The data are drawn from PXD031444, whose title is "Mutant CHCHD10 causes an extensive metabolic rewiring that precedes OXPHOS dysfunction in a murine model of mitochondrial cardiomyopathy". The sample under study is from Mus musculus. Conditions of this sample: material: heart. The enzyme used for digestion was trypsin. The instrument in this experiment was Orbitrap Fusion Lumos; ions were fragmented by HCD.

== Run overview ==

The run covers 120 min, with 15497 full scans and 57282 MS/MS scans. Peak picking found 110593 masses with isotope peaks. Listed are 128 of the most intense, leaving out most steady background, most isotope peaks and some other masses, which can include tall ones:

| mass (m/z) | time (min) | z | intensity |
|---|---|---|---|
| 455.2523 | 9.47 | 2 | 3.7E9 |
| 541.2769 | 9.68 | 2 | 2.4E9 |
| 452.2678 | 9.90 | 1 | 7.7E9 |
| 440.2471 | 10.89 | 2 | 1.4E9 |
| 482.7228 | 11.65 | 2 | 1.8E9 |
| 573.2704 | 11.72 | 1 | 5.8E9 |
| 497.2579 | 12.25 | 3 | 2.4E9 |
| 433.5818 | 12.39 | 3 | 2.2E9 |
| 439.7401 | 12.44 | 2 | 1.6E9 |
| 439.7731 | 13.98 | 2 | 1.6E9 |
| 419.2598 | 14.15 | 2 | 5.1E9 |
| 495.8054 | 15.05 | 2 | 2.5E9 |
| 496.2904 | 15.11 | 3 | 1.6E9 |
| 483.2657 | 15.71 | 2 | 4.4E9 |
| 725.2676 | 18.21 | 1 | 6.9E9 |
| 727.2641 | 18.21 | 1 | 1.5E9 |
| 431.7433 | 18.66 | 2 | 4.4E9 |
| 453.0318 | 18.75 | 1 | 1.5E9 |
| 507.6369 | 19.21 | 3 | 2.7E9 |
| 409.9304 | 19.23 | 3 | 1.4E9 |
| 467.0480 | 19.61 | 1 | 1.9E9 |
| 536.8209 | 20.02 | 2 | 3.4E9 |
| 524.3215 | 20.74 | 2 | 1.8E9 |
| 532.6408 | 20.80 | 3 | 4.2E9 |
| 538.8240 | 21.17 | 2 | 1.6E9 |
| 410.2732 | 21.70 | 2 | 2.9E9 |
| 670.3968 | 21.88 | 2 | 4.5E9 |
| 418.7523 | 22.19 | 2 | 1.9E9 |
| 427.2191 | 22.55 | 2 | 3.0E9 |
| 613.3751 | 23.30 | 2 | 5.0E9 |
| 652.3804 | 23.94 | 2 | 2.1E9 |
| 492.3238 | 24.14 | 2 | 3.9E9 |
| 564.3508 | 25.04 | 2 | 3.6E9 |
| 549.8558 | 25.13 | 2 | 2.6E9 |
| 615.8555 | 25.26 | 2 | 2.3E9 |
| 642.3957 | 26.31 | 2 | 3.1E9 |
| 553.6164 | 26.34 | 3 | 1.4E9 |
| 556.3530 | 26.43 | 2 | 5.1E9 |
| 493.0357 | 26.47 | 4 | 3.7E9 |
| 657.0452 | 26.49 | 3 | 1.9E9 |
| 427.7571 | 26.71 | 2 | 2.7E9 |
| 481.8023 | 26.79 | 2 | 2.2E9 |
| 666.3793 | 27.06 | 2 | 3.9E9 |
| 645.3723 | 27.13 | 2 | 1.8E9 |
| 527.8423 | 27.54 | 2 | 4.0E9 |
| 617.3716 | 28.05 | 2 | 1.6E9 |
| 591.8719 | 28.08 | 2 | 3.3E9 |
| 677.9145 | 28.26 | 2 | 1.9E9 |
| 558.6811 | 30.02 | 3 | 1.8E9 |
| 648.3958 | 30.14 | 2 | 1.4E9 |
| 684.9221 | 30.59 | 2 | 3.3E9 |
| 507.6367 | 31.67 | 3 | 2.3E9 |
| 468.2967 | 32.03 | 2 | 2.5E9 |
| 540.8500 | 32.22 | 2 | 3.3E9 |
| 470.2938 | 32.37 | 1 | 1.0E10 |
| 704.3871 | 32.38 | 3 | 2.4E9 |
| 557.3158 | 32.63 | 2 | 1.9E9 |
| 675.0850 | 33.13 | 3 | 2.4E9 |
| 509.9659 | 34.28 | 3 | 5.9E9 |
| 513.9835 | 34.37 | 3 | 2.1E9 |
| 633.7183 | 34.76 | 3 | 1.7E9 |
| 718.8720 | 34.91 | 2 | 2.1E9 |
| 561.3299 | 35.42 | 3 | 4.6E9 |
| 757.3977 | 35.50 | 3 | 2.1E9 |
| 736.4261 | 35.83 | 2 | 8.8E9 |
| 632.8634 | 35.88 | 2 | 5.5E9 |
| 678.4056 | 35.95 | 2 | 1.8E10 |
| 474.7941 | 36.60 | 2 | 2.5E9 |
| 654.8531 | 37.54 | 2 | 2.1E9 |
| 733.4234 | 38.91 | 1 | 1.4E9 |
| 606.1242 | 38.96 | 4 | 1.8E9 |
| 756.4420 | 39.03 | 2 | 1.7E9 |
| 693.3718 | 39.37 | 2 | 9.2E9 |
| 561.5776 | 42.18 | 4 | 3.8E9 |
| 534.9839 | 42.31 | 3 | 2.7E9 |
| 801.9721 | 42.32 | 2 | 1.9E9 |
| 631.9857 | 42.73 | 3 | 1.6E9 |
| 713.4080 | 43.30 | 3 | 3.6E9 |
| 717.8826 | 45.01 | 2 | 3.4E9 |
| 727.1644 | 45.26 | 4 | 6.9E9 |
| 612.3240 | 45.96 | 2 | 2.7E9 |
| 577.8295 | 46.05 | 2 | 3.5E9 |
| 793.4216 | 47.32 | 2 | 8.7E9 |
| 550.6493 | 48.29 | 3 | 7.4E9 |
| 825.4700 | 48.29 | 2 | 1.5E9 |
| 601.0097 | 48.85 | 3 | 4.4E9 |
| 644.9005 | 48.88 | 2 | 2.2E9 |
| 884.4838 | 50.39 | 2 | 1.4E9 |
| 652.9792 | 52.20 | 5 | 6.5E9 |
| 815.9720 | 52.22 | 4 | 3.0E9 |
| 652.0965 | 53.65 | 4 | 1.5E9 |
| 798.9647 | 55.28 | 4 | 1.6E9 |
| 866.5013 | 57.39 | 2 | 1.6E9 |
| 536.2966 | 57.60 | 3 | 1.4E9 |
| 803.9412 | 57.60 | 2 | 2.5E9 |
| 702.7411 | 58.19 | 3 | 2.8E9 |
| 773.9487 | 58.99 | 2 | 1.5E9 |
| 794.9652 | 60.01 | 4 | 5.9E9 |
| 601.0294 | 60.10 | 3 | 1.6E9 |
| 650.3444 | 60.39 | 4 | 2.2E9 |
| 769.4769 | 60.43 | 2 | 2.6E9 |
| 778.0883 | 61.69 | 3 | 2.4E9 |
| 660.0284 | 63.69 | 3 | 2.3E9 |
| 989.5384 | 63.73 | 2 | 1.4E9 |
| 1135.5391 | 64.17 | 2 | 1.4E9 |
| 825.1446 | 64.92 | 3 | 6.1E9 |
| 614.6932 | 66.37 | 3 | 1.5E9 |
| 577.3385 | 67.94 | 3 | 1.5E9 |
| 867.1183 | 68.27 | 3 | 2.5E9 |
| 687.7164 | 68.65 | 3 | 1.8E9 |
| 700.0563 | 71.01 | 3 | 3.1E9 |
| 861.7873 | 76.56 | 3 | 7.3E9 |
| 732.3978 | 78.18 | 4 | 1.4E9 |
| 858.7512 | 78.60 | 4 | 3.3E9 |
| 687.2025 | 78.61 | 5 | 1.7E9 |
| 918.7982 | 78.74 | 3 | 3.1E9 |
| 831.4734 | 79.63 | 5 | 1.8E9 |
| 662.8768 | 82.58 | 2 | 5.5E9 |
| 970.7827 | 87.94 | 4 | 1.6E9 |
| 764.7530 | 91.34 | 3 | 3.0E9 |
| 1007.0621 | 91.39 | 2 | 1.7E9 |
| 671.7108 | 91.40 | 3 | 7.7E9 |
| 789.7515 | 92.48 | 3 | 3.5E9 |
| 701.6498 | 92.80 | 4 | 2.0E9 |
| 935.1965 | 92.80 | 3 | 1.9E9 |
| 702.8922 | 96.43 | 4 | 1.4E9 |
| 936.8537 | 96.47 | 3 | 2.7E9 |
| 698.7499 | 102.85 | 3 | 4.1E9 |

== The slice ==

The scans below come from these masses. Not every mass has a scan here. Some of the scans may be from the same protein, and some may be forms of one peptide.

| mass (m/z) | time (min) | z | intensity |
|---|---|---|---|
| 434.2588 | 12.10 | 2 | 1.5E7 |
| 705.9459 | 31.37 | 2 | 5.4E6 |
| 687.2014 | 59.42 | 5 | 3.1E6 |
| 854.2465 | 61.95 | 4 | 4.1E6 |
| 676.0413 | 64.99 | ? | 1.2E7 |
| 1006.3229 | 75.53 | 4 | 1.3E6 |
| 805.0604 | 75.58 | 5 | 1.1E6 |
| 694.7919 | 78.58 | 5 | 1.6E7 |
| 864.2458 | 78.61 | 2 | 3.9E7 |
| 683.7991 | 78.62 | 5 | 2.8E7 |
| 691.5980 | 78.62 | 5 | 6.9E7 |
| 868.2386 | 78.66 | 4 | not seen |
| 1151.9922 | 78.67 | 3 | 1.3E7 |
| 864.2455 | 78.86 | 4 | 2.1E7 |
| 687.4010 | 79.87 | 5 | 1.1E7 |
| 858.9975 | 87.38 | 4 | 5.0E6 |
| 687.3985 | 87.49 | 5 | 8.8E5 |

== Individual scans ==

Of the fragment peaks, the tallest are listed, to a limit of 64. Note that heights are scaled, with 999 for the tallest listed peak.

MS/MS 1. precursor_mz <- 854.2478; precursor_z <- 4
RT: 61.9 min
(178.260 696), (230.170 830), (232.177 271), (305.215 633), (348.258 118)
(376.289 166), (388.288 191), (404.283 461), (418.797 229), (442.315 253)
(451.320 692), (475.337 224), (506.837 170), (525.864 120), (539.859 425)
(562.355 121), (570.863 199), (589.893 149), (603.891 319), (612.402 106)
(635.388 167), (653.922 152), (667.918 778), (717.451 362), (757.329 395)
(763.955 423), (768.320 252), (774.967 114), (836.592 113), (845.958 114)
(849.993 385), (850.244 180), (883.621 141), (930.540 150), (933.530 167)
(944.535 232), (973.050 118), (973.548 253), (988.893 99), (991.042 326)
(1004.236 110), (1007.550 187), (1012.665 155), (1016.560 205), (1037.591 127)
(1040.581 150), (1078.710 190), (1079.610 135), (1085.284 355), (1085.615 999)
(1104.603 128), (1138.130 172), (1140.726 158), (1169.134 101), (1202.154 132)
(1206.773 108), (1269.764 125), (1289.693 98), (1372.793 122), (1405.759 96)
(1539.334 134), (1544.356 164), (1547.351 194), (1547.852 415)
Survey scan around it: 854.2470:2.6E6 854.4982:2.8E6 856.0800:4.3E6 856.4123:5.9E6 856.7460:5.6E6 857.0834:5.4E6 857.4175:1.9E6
Matches:
* (+304.21)-VK(+304.21)LEQQVDD(-18.01)LEGSLEQEK(+304.21)K(+304.21) 0.50
* (+304.21)-VK(+304.21)LEQQVDDLE(-18.01)GSLEQEK(+304.21)K(+304.21) 0.40
The fragments leave the site open.
Source protein: Myosin-6 (Myh6, Q02566) (or a close relative)
Fragment matches under the best match: 305.215 = intact tag; 376.289 = a1; 404.283 = b1; 418.797 = b2^2; 442.315 = y2^2; 451.320 = y1; 475.337 = b3^2; 506.837 = y3^2; 539.859 = b4^2; 562.355 = y4-17^2; 570.863 = y4^2; 603.891 = b5^2; 635.388 = y5^2; 667.918 = b6^2; 717.451 = b7^2; 763.955 = y8^2; 774.967 = b8^2; 836.592 = b2; 849.993 = precursor-17^4; 850.244 = precursor-17^4+i; 883.621 = y2; 933.530 = y11^2; 944.535 = b11^2; 973.050 = b12^2; 973.548 = b12^2+i; 991.042 = y12^2; 1004.236 = y18^3; 1007.550 = b13-18^2; 1012.665 = y3; 1016.560 = b13^2; 1040.581 = y13^2; 1078.710 = b4; 1104.603 = y14^2; 1140.726 = y4; 1206.773 = b5; 1269.764 = y5; 1289.693 = y17^2

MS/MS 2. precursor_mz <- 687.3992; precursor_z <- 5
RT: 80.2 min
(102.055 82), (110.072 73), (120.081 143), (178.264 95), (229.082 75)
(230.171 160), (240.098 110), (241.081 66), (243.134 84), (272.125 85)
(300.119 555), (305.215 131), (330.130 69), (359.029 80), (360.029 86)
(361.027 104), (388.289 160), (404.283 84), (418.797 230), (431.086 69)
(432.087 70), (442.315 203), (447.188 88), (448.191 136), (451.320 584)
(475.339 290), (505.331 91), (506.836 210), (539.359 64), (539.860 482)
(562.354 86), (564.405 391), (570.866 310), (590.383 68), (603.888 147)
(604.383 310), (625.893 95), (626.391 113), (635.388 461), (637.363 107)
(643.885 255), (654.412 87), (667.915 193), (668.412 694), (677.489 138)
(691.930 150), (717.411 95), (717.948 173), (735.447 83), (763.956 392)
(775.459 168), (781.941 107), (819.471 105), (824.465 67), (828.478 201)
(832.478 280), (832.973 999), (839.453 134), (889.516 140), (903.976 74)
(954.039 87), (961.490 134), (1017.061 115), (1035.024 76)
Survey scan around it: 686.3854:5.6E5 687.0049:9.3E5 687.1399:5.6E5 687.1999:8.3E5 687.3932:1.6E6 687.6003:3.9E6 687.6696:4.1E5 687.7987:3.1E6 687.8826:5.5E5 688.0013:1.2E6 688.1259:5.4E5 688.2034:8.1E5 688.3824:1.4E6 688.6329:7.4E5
Matches:
* (+304.21)-VK(+304.21)LEQ(+0.98)QVDDLEGSLEQEK(+304.21)K(+304.21) 0.50
* (+304.21)-VK(+304.21)LEQQ(+0.98)VDDLEGSLEQEK(+304.21)K(+304.21) 0.50
The fragments leave the site open.
Source protein: Myosin-6 (Myh6, Q02566) (or a close relative)
Fragment matches under the best match: 102.055 = immonium E; 243.134 = internal LE; 305.215 = intact tag; 330.130 = internal VDD; 404.283 = b1; 418.797 = b2^2; 442.315 = y2^2; 451.320 = y1; 475.339 = b3^2; 506.836 = y3^2; 539.860 = b4^2; 562.354 = y4-17^2; 570.866 = y4^2; 604.383 = b5^2; 635.388 = y5^2; 668.412 = b6^2; 691.930 = y6^2; 717.948 = b7^2; 735.447 = y7^2; 763.956 = y8^2; 775.459 = b8^2; 819.471 = y9-18^2; 824.465 = b9-17^2; 828.478 = y9^2; 832.973 = b9^2; 889.516 = b10^2; 954.039 = b11^2; 1017.061 = b13-18^2

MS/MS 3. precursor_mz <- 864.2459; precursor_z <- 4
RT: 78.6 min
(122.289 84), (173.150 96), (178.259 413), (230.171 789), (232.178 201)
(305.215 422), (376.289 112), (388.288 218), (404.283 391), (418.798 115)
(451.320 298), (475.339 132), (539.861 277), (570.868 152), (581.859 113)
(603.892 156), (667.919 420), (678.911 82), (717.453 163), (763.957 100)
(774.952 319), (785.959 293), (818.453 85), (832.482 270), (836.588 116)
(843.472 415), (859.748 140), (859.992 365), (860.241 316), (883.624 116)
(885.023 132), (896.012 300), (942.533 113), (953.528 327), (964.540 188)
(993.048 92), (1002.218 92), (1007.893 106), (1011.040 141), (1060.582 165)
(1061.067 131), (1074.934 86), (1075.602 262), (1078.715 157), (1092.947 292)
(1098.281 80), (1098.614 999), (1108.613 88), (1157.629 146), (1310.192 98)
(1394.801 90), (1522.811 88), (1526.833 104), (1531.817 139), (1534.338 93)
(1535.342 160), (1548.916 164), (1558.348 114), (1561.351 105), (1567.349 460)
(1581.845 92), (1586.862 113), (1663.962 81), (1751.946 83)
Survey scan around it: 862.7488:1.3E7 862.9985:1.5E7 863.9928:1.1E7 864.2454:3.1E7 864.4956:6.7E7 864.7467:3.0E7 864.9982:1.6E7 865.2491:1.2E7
Matches:
* (+304.21)-VK(+304.21)LEQQVDDLEGSLEQEK(+304.21)K(+304.21) plus a sodium ion in place of a proton (+21.982 Da), site not determined 0.90
Source protein: Myosin-6 (Myh6, Q02566) (or a close relative)
Fragment matches: 305.215 = intact tag; 376.289 = a1; 404.283 = b1; 418.798 = b2^2; 451.320 = y1; 475.339 = b3^2; 539.861 = b4^2; 570.868 = y4^2; 603.892 = b5^2; 667.919 = b6^2; 717.453 = b7^2; 763.957 = y8^2; 832.482 = b9^2; 836.588 = b2; 859.748 = precursor-18^4; 859.992 = precursor-17^4; 860.241 = precursor-17^4+i; 883.624 = y2; 896.012 = y10^2; 953.528 = y11^2; 964.540 = b11^2; 993.048 = b12^2; 1011.040 = y12^2; 1060.582 = y13^2; 1078.715 = b4; 1157.629 = b15^2; 1548.916 = b8; 1663.962 = b9

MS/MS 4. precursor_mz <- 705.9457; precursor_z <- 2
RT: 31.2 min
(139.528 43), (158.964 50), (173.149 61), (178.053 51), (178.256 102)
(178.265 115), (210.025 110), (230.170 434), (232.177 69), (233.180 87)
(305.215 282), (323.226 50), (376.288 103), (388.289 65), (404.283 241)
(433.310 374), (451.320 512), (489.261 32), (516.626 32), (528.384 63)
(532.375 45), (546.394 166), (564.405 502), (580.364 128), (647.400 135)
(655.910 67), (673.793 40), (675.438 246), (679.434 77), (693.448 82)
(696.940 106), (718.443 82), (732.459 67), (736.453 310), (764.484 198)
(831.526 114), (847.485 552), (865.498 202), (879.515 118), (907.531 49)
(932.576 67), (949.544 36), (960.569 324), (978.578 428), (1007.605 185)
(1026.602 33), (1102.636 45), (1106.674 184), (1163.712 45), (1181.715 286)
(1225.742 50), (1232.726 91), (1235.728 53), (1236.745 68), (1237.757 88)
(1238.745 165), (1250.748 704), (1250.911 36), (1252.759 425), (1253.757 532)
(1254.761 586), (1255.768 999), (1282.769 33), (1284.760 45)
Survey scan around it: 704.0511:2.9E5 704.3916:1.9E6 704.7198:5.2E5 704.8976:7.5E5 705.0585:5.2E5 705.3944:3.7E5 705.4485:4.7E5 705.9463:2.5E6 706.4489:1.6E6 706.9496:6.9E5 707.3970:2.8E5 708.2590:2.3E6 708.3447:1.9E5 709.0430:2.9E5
Matches:
* K(+304.21)LEGDLK(+304.21) 0.35
* K(+304.21)LEGDIK(+304.21) 0.35
* (+304.21)-KLEGDLK(+304.21) 0.25
Source protein: Myosin-6 (Myh6, Q02566) (or a close relative)
Fragment matches under the best match: 305.215 = intact tag; 433.310 = y1-18; 451.320 = y1; 528.384 = b2-18; 546.394 = b2; 564.405 = y2; 675.438 = b3; 679.434 = y3; 696.940 = precursor-18^2; 718.443 = y4-18; 732.459 = b4; 736.453 = y4; 847.485 = b5; 865.498 = y5; 932.576 = a6; 960.569 = b6; 978.578 = y6

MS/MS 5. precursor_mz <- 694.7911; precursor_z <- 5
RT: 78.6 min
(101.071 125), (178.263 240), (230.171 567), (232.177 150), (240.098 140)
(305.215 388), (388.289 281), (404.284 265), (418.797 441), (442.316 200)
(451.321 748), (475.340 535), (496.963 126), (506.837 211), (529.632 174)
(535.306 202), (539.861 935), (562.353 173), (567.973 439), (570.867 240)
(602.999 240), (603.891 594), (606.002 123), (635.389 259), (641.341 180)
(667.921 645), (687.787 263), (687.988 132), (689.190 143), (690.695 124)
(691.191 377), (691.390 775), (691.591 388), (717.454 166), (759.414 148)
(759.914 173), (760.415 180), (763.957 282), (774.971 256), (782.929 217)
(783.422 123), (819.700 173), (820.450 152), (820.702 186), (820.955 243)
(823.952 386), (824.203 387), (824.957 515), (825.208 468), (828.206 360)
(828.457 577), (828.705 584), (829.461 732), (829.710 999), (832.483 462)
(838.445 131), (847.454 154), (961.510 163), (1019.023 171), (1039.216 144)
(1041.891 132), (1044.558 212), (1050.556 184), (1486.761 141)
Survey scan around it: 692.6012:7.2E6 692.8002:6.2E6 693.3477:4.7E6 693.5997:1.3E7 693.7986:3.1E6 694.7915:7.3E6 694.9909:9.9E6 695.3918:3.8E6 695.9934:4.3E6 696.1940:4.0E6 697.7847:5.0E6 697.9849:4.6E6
Compared with scan 3, the neutral mass is about 15.96 Da heavier. Recurring here: that scan's b4^2, b5^2, b6^2, b7^2, b9^2, y1, y4^2 and y8^2. Shifted by that mass, divided by the ion's charge: scan 3's y11^2 to 961.510, y12^2 to 1019.023.
Matches:
* (+304.21)-VK(+304.21)LEQQVDDLEGSLEQEK(+304.21)K(+304.21) with a calcium ion in place of two protons (+37.947 Da); the site is not settled 0.90
Source protein: Myosin-6 (Myh6, Q02566) (or a close relative)
Fragment matches: 101.071 = immonium Q; 305.215 = intact tag; 404.284 = b1; 418.797 = b2^2; 442.316 = y2^2; 451.321 = y1; 475.340 = b3^2; 506.837 = y3^2; 539.861 = b4^2; 562.353 = y4-17^2; 570.867 = y4^2; 602.999 = y10^3; 603.891 = b5^2; 635.389 = y5^2; 641.341 = y11^3; 667.921 = b6^2; 691.191 = precursor-18^5; 691.390 = precursor-17^5; 691.591 = precursor-17^5+i; 717.454 = b7^2; 763.957 = y8^2; 774.971 = b8^2; 832.483 = b9^2; 838.445 = y9-18^2; 847.454 = y9^2; 961.510 = y11^2; 1019.023 = y12^2

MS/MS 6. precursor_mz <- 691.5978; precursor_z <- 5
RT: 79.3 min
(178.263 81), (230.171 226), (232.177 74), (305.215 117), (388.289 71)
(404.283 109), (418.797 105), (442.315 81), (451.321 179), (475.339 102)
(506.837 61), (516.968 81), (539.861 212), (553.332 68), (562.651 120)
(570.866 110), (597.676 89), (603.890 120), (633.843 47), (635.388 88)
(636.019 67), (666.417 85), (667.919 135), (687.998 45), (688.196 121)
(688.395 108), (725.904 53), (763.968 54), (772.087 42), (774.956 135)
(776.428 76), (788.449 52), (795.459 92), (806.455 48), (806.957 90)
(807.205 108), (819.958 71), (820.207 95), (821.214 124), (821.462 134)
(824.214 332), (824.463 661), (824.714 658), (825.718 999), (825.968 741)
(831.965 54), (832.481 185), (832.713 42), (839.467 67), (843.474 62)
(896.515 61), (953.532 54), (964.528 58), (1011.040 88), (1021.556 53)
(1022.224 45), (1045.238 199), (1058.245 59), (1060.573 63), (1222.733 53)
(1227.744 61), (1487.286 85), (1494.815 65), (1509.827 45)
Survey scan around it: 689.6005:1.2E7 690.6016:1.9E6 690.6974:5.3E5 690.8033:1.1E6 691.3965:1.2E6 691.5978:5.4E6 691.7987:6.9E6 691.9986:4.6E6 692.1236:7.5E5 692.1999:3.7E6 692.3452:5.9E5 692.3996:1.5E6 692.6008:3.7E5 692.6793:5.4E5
The same neutral mass as scan 3, at another charge. Recurring here: scan 3's b6^2, b9^2, b11^2, y1, y4^2, y11^2, y12^2 and y13^2.
Matches:
* (+304.21)-VK(+304.21)LEQQVDDLEGSLEQEK(+304.21)K(+304.21) + a sodium ion in place of a proton (+21.982 Da) (site open) 0.90
Source protein: Myosin-6 (Myh6, Q02566) (or a close relative)
Fragment matches: 305.215 = intact tag; 404.283 = b1; 418.797 = b2^2; 442.315 = y2^2; 451.321 = y1; 475.339 = b3^2; 506.837 = y3^2; 539.861 = b4^2; 570.866 = y4^2; 597.676 = y10^3; 603.890 = b5^2; 635.388 = y5^2; 636.019 = y11^3; 667.919 = b6^2; 687.998 = precursor-18^5; 688.196 = precursor-17^5; 688.395 = precursor-17^5+i; 832.481 = b9^2; 839.467 = y9^2; 953.532 = y11^2; 964.528 = b11^2; 1011.040 = y12^2; 1060.573 = y13^2

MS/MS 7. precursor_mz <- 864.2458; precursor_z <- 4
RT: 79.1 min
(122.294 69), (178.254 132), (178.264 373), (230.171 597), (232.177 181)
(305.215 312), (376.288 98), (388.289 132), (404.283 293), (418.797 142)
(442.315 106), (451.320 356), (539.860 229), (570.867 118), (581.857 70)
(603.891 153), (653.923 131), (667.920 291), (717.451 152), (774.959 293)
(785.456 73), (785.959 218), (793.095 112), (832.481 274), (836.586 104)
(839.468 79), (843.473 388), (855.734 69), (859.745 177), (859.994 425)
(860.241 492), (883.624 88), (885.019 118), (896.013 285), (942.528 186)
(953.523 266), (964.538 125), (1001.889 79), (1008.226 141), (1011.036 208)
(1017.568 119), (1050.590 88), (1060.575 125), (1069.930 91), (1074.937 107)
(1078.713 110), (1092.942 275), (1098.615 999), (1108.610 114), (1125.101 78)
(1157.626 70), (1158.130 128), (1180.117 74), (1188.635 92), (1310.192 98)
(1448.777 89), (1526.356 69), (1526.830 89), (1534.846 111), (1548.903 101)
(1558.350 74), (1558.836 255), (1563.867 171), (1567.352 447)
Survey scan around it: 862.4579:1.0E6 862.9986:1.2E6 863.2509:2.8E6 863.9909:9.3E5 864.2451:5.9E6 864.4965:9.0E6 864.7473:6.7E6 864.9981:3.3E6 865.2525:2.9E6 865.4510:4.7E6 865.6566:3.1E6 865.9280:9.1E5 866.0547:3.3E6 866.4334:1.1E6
Same precursor as scan 3. Recurring here: scan 3's b15^2, y1, y2, y4^2, y10^2, y11^2, y12^2 and y13^2.
Matches:
* (+304.21)-VK(+304.21)LEQQVDDLEGSLEQEK(+304.21)K(+304.21), carrying a sodium ion in place of a proton (+21.982 Da) at an undetermined site 0.90
Source protein: Myosin-6 (Myh6, Q02566) (or a close relative)
Fragment matches: 305.215 = intact tag; 376.288 = a1; 404.283 = b1; 418.797 = b2^2; 442.315 = y2^2; 451.320 = y1; 539.860 = b4^2; 570.867 = y4^2; 603.891 = b5^2; 667.920 = b6^2; 717.451 = b7^2; 774.959 = b8^2; 832.481 = b9^2; 836.586 = b2; 839.468 = y9^2; 859.745 = precursor-18^4; 859.994 = precursor-17^4; 860.241 = precursor-17^4+i; 883.624 = y2; 896.013 = y10^2; 953.523 = y11^2; 964.538 = b11^2; 1001.889 = b18^3; 1011.036 = y12^2; 1017.568 = y18^3; 1060.575 = y13^2; 1078.713 = b4; 1157.626 = b15^2; 1158.130 = b15^2+i; 1180.117 = y15-17^2; 1188.635 = y15^2

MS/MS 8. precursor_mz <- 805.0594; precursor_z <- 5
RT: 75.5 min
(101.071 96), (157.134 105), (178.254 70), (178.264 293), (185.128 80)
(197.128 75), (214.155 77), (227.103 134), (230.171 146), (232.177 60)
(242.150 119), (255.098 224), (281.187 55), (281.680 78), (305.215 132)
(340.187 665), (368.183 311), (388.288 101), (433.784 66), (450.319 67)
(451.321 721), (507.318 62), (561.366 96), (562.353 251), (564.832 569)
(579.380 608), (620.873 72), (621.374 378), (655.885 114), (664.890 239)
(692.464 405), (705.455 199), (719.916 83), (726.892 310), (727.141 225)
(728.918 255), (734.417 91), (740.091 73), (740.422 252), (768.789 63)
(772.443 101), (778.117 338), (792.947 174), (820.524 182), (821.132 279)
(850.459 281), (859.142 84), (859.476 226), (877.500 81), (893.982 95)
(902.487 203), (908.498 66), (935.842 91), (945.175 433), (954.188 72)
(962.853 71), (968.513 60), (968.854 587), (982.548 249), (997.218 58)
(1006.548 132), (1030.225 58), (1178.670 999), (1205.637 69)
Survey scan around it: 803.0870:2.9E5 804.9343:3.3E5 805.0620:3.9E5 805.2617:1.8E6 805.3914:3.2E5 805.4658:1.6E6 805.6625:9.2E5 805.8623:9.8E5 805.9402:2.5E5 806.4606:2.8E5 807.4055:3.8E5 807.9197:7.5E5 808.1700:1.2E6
Matches:
* (+304.21)-K(+304.21)EFDISQQN(+0.98)SK(+304.21)IEDEQALALQLQK(+304.21) 0.95
Source protein: Myosin-6 (Myh6, Q02566)
Fragment matches: 101.071 = immonium Q; 157.134 = internal AL-28; 185.128 = internal AL; 214.155 = internal LQ-28; 242.150 = internal LQ; 281.680 = y2-17^2; 305.215 = intact tag; 433.784 = b2^2; 451.321 = y1; 507.318 = b3^2; 561.366 = y2-18; 562.353 = y2-17; 564.832 = b4^2; 579.380 = y2; 621.374 = b5^2; 655.885 = b6-18^2; 664.890 = b6^2; 692.464 = y3; 719.916 = b7-18^2; 728.918 = b7^2; 740.422 = b11^3; 772.443 = y11-17^2; 778.117 = b12^3; 792.947 = b8^2; 820.524 = y4; 821.132 = b13^3; 850.459 = b9^2; 859.476 = b14^3; 893.982 = b10^2; 902.487 = b15^3; 945.175 = b16^3; 968.854 = b17^3; 1006.548 = b18^3; 1030.225 = b19^3

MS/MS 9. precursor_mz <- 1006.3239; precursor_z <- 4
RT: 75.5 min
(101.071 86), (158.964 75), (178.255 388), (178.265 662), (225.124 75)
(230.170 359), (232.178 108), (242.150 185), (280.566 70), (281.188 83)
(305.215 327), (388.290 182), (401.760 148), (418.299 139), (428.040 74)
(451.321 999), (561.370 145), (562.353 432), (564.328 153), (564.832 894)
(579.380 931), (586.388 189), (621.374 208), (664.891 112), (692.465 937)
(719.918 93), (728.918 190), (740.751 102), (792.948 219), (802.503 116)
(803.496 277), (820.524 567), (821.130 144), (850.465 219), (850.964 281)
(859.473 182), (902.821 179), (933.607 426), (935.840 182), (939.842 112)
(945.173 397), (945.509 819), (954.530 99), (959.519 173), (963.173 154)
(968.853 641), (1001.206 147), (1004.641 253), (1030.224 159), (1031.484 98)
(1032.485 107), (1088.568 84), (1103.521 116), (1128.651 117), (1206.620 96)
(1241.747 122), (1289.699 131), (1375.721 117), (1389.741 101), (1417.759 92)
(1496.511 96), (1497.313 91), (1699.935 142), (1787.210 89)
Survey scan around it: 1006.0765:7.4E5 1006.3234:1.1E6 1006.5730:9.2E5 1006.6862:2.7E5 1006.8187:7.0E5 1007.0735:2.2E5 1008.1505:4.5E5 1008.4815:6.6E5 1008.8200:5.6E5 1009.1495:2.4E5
Matches:
* (+304.21)-K(+304.21)EFDISQQN(+0.98)SK(+304.21)IEDEQALALQLQK(+304.21) isolated at M+1 0.85
* anything else 0.15
Source protein: Myosin-6 (Myh6, Q02566)
Fragment matches: 101.071 = immonium Q; 242.150 = internal LQ; 305.215 = intact tag; 451.321 = y1; 561.370 = y2-18; 562.353 = y2-17; 564.832 = b4^2; 579.380 = y2; 621.374 = b5^2; 664.891 = b6^2; 692.465 = y3; 719.918 = b7-18^2; 728.918 = b7^2; 792.948 = b8^2; 803.496 = y4-17; 820.524 = y4; 821.130 = b13^3; 850.465 = b9^2; 850.964 = b9^2+i; 859.473 = b14^3; 933.607 = y5; 945.173 = b16^3; 945.509 = b16^3+i; 968.853 = b17^3; 1004.641 = y6; 1030.224 = b19^3; 1128.651 = b4; 1241.747 = b5

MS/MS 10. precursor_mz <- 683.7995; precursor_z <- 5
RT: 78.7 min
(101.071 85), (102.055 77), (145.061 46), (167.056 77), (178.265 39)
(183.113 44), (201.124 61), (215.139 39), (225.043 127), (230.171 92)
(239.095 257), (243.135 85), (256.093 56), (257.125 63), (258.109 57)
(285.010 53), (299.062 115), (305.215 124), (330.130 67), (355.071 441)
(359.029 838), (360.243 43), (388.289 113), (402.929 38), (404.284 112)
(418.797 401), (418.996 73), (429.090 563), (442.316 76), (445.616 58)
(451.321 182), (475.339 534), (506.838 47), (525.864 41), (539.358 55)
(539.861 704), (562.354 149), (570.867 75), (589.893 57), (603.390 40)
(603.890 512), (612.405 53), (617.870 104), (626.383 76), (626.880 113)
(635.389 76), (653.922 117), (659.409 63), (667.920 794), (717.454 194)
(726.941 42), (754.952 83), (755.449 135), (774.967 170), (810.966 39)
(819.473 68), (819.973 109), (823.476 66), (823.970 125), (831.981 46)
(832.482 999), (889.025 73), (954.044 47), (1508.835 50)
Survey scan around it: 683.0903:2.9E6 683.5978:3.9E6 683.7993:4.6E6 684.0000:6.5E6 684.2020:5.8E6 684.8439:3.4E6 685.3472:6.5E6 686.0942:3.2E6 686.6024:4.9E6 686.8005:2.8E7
Matches: no reliable match

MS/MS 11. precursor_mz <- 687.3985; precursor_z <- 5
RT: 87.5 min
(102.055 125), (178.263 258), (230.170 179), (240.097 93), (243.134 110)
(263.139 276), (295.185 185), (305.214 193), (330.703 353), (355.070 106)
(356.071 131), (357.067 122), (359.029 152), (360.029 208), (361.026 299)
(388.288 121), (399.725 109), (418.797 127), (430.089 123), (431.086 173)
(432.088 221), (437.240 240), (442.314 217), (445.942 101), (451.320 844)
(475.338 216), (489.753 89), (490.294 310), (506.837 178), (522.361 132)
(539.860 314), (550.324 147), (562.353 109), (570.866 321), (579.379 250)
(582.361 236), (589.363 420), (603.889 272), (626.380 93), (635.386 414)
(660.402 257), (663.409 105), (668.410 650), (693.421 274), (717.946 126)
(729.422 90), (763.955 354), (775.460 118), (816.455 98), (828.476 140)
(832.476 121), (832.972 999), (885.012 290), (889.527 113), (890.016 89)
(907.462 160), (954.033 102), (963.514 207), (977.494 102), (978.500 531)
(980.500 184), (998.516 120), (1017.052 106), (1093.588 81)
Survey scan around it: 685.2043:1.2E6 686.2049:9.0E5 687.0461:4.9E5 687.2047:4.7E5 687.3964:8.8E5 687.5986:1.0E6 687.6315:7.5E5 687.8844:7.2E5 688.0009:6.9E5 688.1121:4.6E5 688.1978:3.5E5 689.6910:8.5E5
Relative to scan 6, the neutral mass is about 21.00 Da lighter. The peaks in common include that scan's b3^2, b4^2, b5^2, y1, y2^2, y3^2, y4^2 and y5^2. Moved by the same mass, divided by the ion's charge: scan 6's b11^2 to 954.033.
Matches:
* (+304.21)-VK(+304.21)LEQQ(+0.98)VDDLEGSLEQEK(+304.21)K(+304.21) 0.95
Source protein: Myosin-6 (Myh6, Q02566) (or a close relative)
Fragment matches: 102.055 = immonium E; 243.134 = internal LE; 305.214 = intact tag; 418.797 = b2^2; 442.314 = y2^2; 451.320 = y1; 475.338 = b3^2; 506.837 = y3^2; 539.860 = b4^2; 562.353 = y4-17^2; 570.866 = y4^2; 603.889 = b5^2; 626.380 = y5-18^2; 635.386 = y5^2; 668.410 = b6^2; 717.946 = b7^2; 763.955 = y8^2; 775.460 = b8^2; 828.476 = y9^2; 832.972 = b9^2; 885.012 = y10^2; 954.033 = b11^2; 1017.052 = b13-18^2

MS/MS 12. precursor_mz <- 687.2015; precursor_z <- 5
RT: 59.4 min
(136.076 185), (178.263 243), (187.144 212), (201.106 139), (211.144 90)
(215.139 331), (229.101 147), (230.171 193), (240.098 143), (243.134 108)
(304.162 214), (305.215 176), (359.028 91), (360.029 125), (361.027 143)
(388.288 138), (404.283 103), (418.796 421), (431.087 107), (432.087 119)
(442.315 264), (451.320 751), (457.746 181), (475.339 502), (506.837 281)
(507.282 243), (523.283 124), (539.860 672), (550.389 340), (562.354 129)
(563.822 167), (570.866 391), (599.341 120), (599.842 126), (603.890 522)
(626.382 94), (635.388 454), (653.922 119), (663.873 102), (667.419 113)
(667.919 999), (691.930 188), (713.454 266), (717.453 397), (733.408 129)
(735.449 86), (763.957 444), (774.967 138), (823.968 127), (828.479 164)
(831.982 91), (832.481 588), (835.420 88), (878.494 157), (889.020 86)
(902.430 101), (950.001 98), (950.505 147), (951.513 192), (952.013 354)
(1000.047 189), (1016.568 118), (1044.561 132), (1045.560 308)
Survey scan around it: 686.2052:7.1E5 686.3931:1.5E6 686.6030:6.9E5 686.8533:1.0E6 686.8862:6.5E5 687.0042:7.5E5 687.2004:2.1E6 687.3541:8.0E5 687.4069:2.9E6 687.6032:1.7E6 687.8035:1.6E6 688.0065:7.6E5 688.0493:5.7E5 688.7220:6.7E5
Against scan 11, the neutral mass is about 0.99 Da lighter. Recurring here: scan 11's b5^2, y1, y2^2, y3^2, y4^2, y5^2, y8^2 and y9^2. Moved by the same mass, divided by the ion's charge: scan 11's b6^2 to 667.919, b7^2 to 717.453, b8^2 to 774.967, b9^2 to 832.481.
Matches:
* (+304.21)-VK(+304.21)LEQQVDDLEGSLEQEK(+304.21)K(+304.21) 0.99
Source protein: Myosin-6 (Myh6, Q02566) (or a close relative)
Fragment matches: 215.139 = internal LE-28; 243.134 = internal LE; 305.215 = intact tag; 404.283 = b1; 418.796 = b2^2; 442.315 = y2^2; 451.320 = y1; 475.339 = b3^2; 506.837 = y3^2; 539.860 = b4^2; 562.354 = y4-17^2; 570.866 = y4^2; 603.890 = b5^2; 626.382 = y5-18^2; 635.388 = y5^2; 667.919 = b6^2; 691.930 = y6^2; 717.453 = b7^2; 735.449 = y7^2; 763.957 = y8^2; 774.967 = b8^2; 823.968 = b9-17^2; 828.479 = y9^2; 832.481 = b9^2; 889.020 = b10^2; 1000.047 = y12^2; 1016.568 = b13-18^2

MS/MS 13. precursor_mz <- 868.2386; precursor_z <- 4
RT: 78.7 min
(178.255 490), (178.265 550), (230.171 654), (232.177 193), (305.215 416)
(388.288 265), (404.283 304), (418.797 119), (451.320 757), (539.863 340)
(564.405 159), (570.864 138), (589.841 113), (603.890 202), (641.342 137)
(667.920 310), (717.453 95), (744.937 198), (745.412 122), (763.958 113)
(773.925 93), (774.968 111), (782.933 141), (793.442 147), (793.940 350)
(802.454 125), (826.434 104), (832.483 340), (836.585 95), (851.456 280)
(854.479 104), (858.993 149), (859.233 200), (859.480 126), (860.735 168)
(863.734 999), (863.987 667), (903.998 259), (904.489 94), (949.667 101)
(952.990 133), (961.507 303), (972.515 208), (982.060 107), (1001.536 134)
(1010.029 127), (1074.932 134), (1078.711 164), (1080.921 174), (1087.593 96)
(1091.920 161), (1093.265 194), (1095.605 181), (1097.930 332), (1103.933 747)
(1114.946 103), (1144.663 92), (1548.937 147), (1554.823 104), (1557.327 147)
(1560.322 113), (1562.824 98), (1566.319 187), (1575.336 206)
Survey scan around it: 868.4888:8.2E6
Relative to scan 12, this peptide measures about 37.95 Da heavier. Shared peaks include that scan's b5^2, b6^2, b7^2, b8^2, b9^2, y1, y4^2 and y8^2.
Matches:
* (+304.21)-VK(+304.21)LEQQVDDLEGSLEQEK(+304.21)K(+304.21) with a potassium ion in place of a proton (+37.956 Da); the site is not settled 0.90
Source protein: Myosin-6 (Myh6, Q02566) (or a close relative)
Fragment matches: 305.215 = intact tag; 404.283 = b1; 418.797 = b2^2; 451.320 = y1; 539.863 = b4^2; 570.864 = y4^2; 603.890 = b5^2; 641.342 = y11^3; 667.920 = b6^2; 717.453 = b7^2; 763.958 = y8^2; 774.968 = b8^2; 832.483 = b9^2; 836.585 = b2; 863.734 = precursor-18^4; 863.987 = precursor-17^4; 903.998 = y10^2; 949.667 = b3; 952.990 = y11-17^2; 961.507 = y11^2; 972.515 = b11^2; 1010.029 = y12-18^2; 1078.711 = b4; 1548.937 = b8

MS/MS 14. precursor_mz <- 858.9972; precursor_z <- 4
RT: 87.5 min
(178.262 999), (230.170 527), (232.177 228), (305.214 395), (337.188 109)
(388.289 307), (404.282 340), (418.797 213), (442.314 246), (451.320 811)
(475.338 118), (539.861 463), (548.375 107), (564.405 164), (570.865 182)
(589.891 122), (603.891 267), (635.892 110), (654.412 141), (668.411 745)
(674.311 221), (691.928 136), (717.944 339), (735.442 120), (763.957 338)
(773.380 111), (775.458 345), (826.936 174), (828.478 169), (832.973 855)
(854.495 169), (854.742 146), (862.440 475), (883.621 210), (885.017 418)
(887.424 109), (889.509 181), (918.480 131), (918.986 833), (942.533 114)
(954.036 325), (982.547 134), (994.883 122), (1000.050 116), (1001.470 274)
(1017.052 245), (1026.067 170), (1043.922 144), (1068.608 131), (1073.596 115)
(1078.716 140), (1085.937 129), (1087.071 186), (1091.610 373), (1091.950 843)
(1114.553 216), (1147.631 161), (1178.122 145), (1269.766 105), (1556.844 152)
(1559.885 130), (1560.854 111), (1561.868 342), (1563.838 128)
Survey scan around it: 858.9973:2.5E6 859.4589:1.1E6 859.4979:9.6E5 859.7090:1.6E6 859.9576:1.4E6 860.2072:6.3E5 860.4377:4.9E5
The same neutral mass as scan 11, in a different charge state and at about the same time. Recurring here: that scan's b9^2, b11^2, y1, y2^2, y4^2, y8^2, y9^2 and y10^2.
Matches:
* (+304.21)-VK(+304.21)LEQQ(+0.98)VDDLEGSLEQEK(+304.21)K(+304.21) 0.95
Source protein: Myosin-6 (Myh6, Q02566) (or a close relative)
Fragment matches: 305.214 = intact tag; 404.282 = b1; 418.797 = b2^2; 442.314 = y2^2; 451.320 = y1; 475.338 = b3^2; 539.861 = b4^2; 570.865 = y4^2; 603.891 = b5^2; 668.411 = b6^2; 691.928 = y6^2; 717.944 = b7^2; 735.442 = y7^2; 763.957 = y8^2; 775.458 = b8^2; 828.478 = y9^2; 832.973 = b9^2; 854.495 = precursor-18^4; 854.742 = precursor-17^4; 883.621 = y2; 885.017 = y10^2; 889.509 = b10^2; 942.533 = y11^2; 954.036 = b11^2; 982.547 = b12^2; 994.883 = b18^3; 1000.050 = y12^2; 1017.052 = b13-18^2; 1026.067 = b13^2; 1073.596 = b14-18^2; 1078.716 = b4; 1178.122 = y15^2; 1269.766 = y5

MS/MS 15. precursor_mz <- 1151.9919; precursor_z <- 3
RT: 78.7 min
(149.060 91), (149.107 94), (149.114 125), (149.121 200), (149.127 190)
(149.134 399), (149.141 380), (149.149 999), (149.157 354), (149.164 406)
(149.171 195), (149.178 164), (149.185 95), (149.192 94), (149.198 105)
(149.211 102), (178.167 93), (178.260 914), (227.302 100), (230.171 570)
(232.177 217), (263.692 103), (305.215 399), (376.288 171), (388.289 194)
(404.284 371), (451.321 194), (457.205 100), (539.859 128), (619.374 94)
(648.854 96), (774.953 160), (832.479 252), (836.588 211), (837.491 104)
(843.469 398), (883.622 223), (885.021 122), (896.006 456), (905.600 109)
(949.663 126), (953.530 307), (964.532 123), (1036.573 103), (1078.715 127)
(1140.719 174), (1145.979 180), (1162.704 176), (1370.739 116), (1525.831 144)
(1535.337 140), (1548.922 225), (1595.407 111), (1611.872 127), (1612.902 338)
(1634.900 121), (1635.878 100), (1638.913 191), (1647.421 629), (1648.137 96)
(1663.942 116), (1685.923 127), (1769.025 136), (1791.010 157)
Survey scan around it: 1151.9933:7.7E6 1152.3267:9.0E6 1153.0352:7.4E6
Same neutral mass as scan 7, at another charge and at about the same time. Shared peaks include scan 7's b4^2, b8^2, b9^2, b11^2, y1, y2, y10^2 and y11^2.
Matches:
* (+304.21)-VK(+304.21)LEQQVDDLEGSLEQEK(+304.21)K(+304.21) with a sodium ion in place of a proton (+21.982 Da) (unlocalised) 0.90
Source protein: Myosin-6 (Myh6, Q02566) (or a close relative)
Fragment matches: 305.215 = intact tag; 376.288 = a1; 404.284 = b1; 451.321 = y1; 539.859 = b4^2; 774.953 = b8^2; 832.479 = b9^2; 836.588 = b2; 883.622 = y2; 896.006 = y10^2; 949.663 = b3; 953.530 = y11^2; 964.532 = b11^2; 1036.573 = b13^2; 1078.715 = b4; 1140.719 = y4; 1145.979 = precursor-18^3; 1525.831 = y18^2; 1548.922 = b8; 1663.942 = b9; 1791.010 = y10

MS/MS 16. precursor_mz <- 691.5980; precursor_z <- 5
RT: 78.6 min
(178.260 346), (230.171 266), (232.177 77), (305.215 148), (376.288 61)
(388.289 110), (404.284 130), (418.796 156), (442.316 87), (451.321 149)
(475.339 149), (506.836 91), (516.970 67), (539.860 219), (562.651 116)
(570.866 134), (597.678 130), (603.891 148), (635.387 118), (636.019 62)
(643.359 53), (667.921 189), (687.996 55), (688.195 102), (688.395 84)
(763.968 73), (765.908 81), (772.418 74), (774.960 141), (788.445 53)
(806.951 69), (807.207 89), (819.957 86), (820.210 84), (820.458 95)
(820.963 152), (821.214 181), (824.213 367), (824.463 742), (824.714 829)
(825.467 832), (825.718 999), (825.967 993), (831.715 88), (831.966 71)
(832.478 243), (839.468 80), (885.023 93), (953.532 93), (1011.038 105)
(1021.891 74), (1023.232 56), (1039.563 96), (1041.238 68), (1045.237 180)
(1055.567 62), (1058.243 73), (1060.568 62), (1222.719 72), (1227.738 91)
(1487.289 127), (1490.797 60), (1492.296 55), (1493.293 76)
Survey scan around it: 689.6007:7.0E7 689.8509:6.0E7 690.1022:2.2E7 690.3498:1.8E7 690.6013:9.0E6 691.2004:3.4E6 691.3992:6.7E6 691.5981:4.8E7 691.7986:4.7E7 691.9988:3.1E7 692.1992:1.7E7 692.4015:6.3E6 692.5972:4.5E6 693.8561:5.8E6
The same neutral mass as scan 15, in a different charge state and at about the same time. Recurring here: scan 15's b1, b4^2, b8^2, b9^2, y1 and y11^2.
Matches:
* (+304.21)-VK(+304.21)LEQQVDDLEGSLEQEK(+304.21)K(+304.21) and a sodium ion in place of a proton (+21.982 Da), position not fixed by the fragments 0.90
Source protein: Myosin-6 (Myh6, Q02566) (or a close relative)
Fragment matches: 305.215 = intact tag; 376.288 = a1; 404.284 = b1; 418.796 = b2^2; 442.316 = y2^2; 451.321 = y1; 475.339 = b3^2; 506.836 = y3^2; 539.860 = b4^2; 570.866 = y4^2; 597.678 = y10^3; 603.891 = b5^2; 635.387 = y5^2; 636.019 = y11^3; 667.921 = b6^2; 687.996 = precursor-18^5; 688.195 = precursor-17^5; 688.395 = precursor-17^5+i; 774.960 = b8^2; 832.478 = b9^2; 839.468 = y9^2; 953.532 = y11^2; 1011.038 = y12^2; 1060.568 = y13^2

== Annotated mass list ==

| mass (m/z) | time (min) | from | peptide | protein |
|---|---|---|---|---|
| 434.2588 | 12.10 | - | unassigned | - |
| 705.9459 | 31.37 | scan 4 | K(+304.21)LEGDLK(+304.21) (site uncertain) | Myh6 (or a close relative) |
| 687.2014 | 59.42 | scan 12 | (+304.21)-VK(+304.21)LEQQVDDLEGSLEQEK(+304.21)K(+304.21) | Myh6 (or a close relative) |
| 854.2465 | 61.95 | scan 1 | (+304.21)-VK(+304.21)LEQQVDD(-18.01)LEGSLEQEK(+304.21)K(+304.21) (site uncertain) | Myh6 (or a close relative) |
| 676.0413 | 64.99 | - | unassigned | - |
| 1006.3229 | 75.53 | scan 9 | (+304.21)-K(+304.21)EFDISQQN(+0.98)SK(+304.21)IEDEQALALQLQK(+304.21) isolated at M+1 | Myh6 |
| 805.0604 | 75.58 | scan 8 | (+304.21)-K(+304.21)EFDISQQN(+0.98)SK(+304.21)IEDEQALALQLQK(+304.21) | Myh6 |
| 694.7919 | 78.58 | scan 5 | (+304.21)-VK(+304.21)LEQQVDDLEGSLEQEK(+304.21)K(+304.21), carrying a calcium ion in place of two protons (+37.947 Da) at an undetermined site | Myh6 (or a close relative) |
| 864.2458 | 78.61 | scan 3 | (+304.21)-VK(+304.21)LEQQVDDLEGSLEQEK(+304.21)K(+304.21) and a sodium ion in place of a proton (+21.982 Da), position not fixed by the fragments | Myh6 (or a close relative) |
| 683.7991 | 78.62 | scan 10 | unassigned | - |
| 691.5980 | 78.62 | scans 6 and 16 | (+304.21)-VK(+304.21)LEQQVDDLEGSLEQEK(+304.21)K(+304.21) and a sodium ion in place of a proton (+21.982 Da), position not fixed by the fragments | Myh6 (or a close relative) |
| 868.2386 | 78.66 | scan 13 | (+304.21)-VK(+304.21)LEQQVDDLEGSLEQEK(+304.21)K(+304.21), carrying a potassium ion in place of a proton (+37.956 Da) at an undetermined site | Myh6 (or a close relative) |
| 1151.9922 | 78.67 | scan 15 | (+304.21)-VK(+304.21)LEQQVDDLEGSLEQEK(+304.21)K(+304.21) + a sodium ion in place of a proton (+21.982 Da) (site open) | Myh6 (or a close relative) |
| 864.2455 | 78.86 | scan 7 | (+304.21)-VK(+304.21)LEQQVDDLEGSLEQEK(+304.21)K(+304.21) and a sodium ion in place of a proton (+21.982 Da), position not fixed by the fragments | Myh6 (or a close relative) |
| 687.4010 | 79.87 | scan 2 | (+304.21)-VK(+304.21)LEQ(+0.98)QVDDLEGSLEQEK(+304.21)K(+304.21) (site uncertain) | Myh6 (or a close relative) |
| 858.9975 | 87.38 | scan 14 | (+304.21)-VK(+304.21)LEQQ(+0.98)VDDLEGSLEQEK(+304.21)K(+304.21) | Myh6 (or a close relative) |
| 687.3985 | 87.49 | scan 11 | (+304.21)-VK(+304.21)LEQQ(+0.98)VDDLEGSLEQEK(+304.21)K(+304.21) | Myh6 (or a close relative) |

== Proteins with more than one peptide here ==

- Scans 1, 2, 3, 4, 5, 6, 7, 8, 9, 11, 12, 13, 14, 15 and 16: 3 peptides of Myosin-6 (Myh6, Q02566). These scans cover residues 1027-1045, 1056-1062 and 1085-1108 of its 1938 residues. 2 of the peptides could also come from a close relative.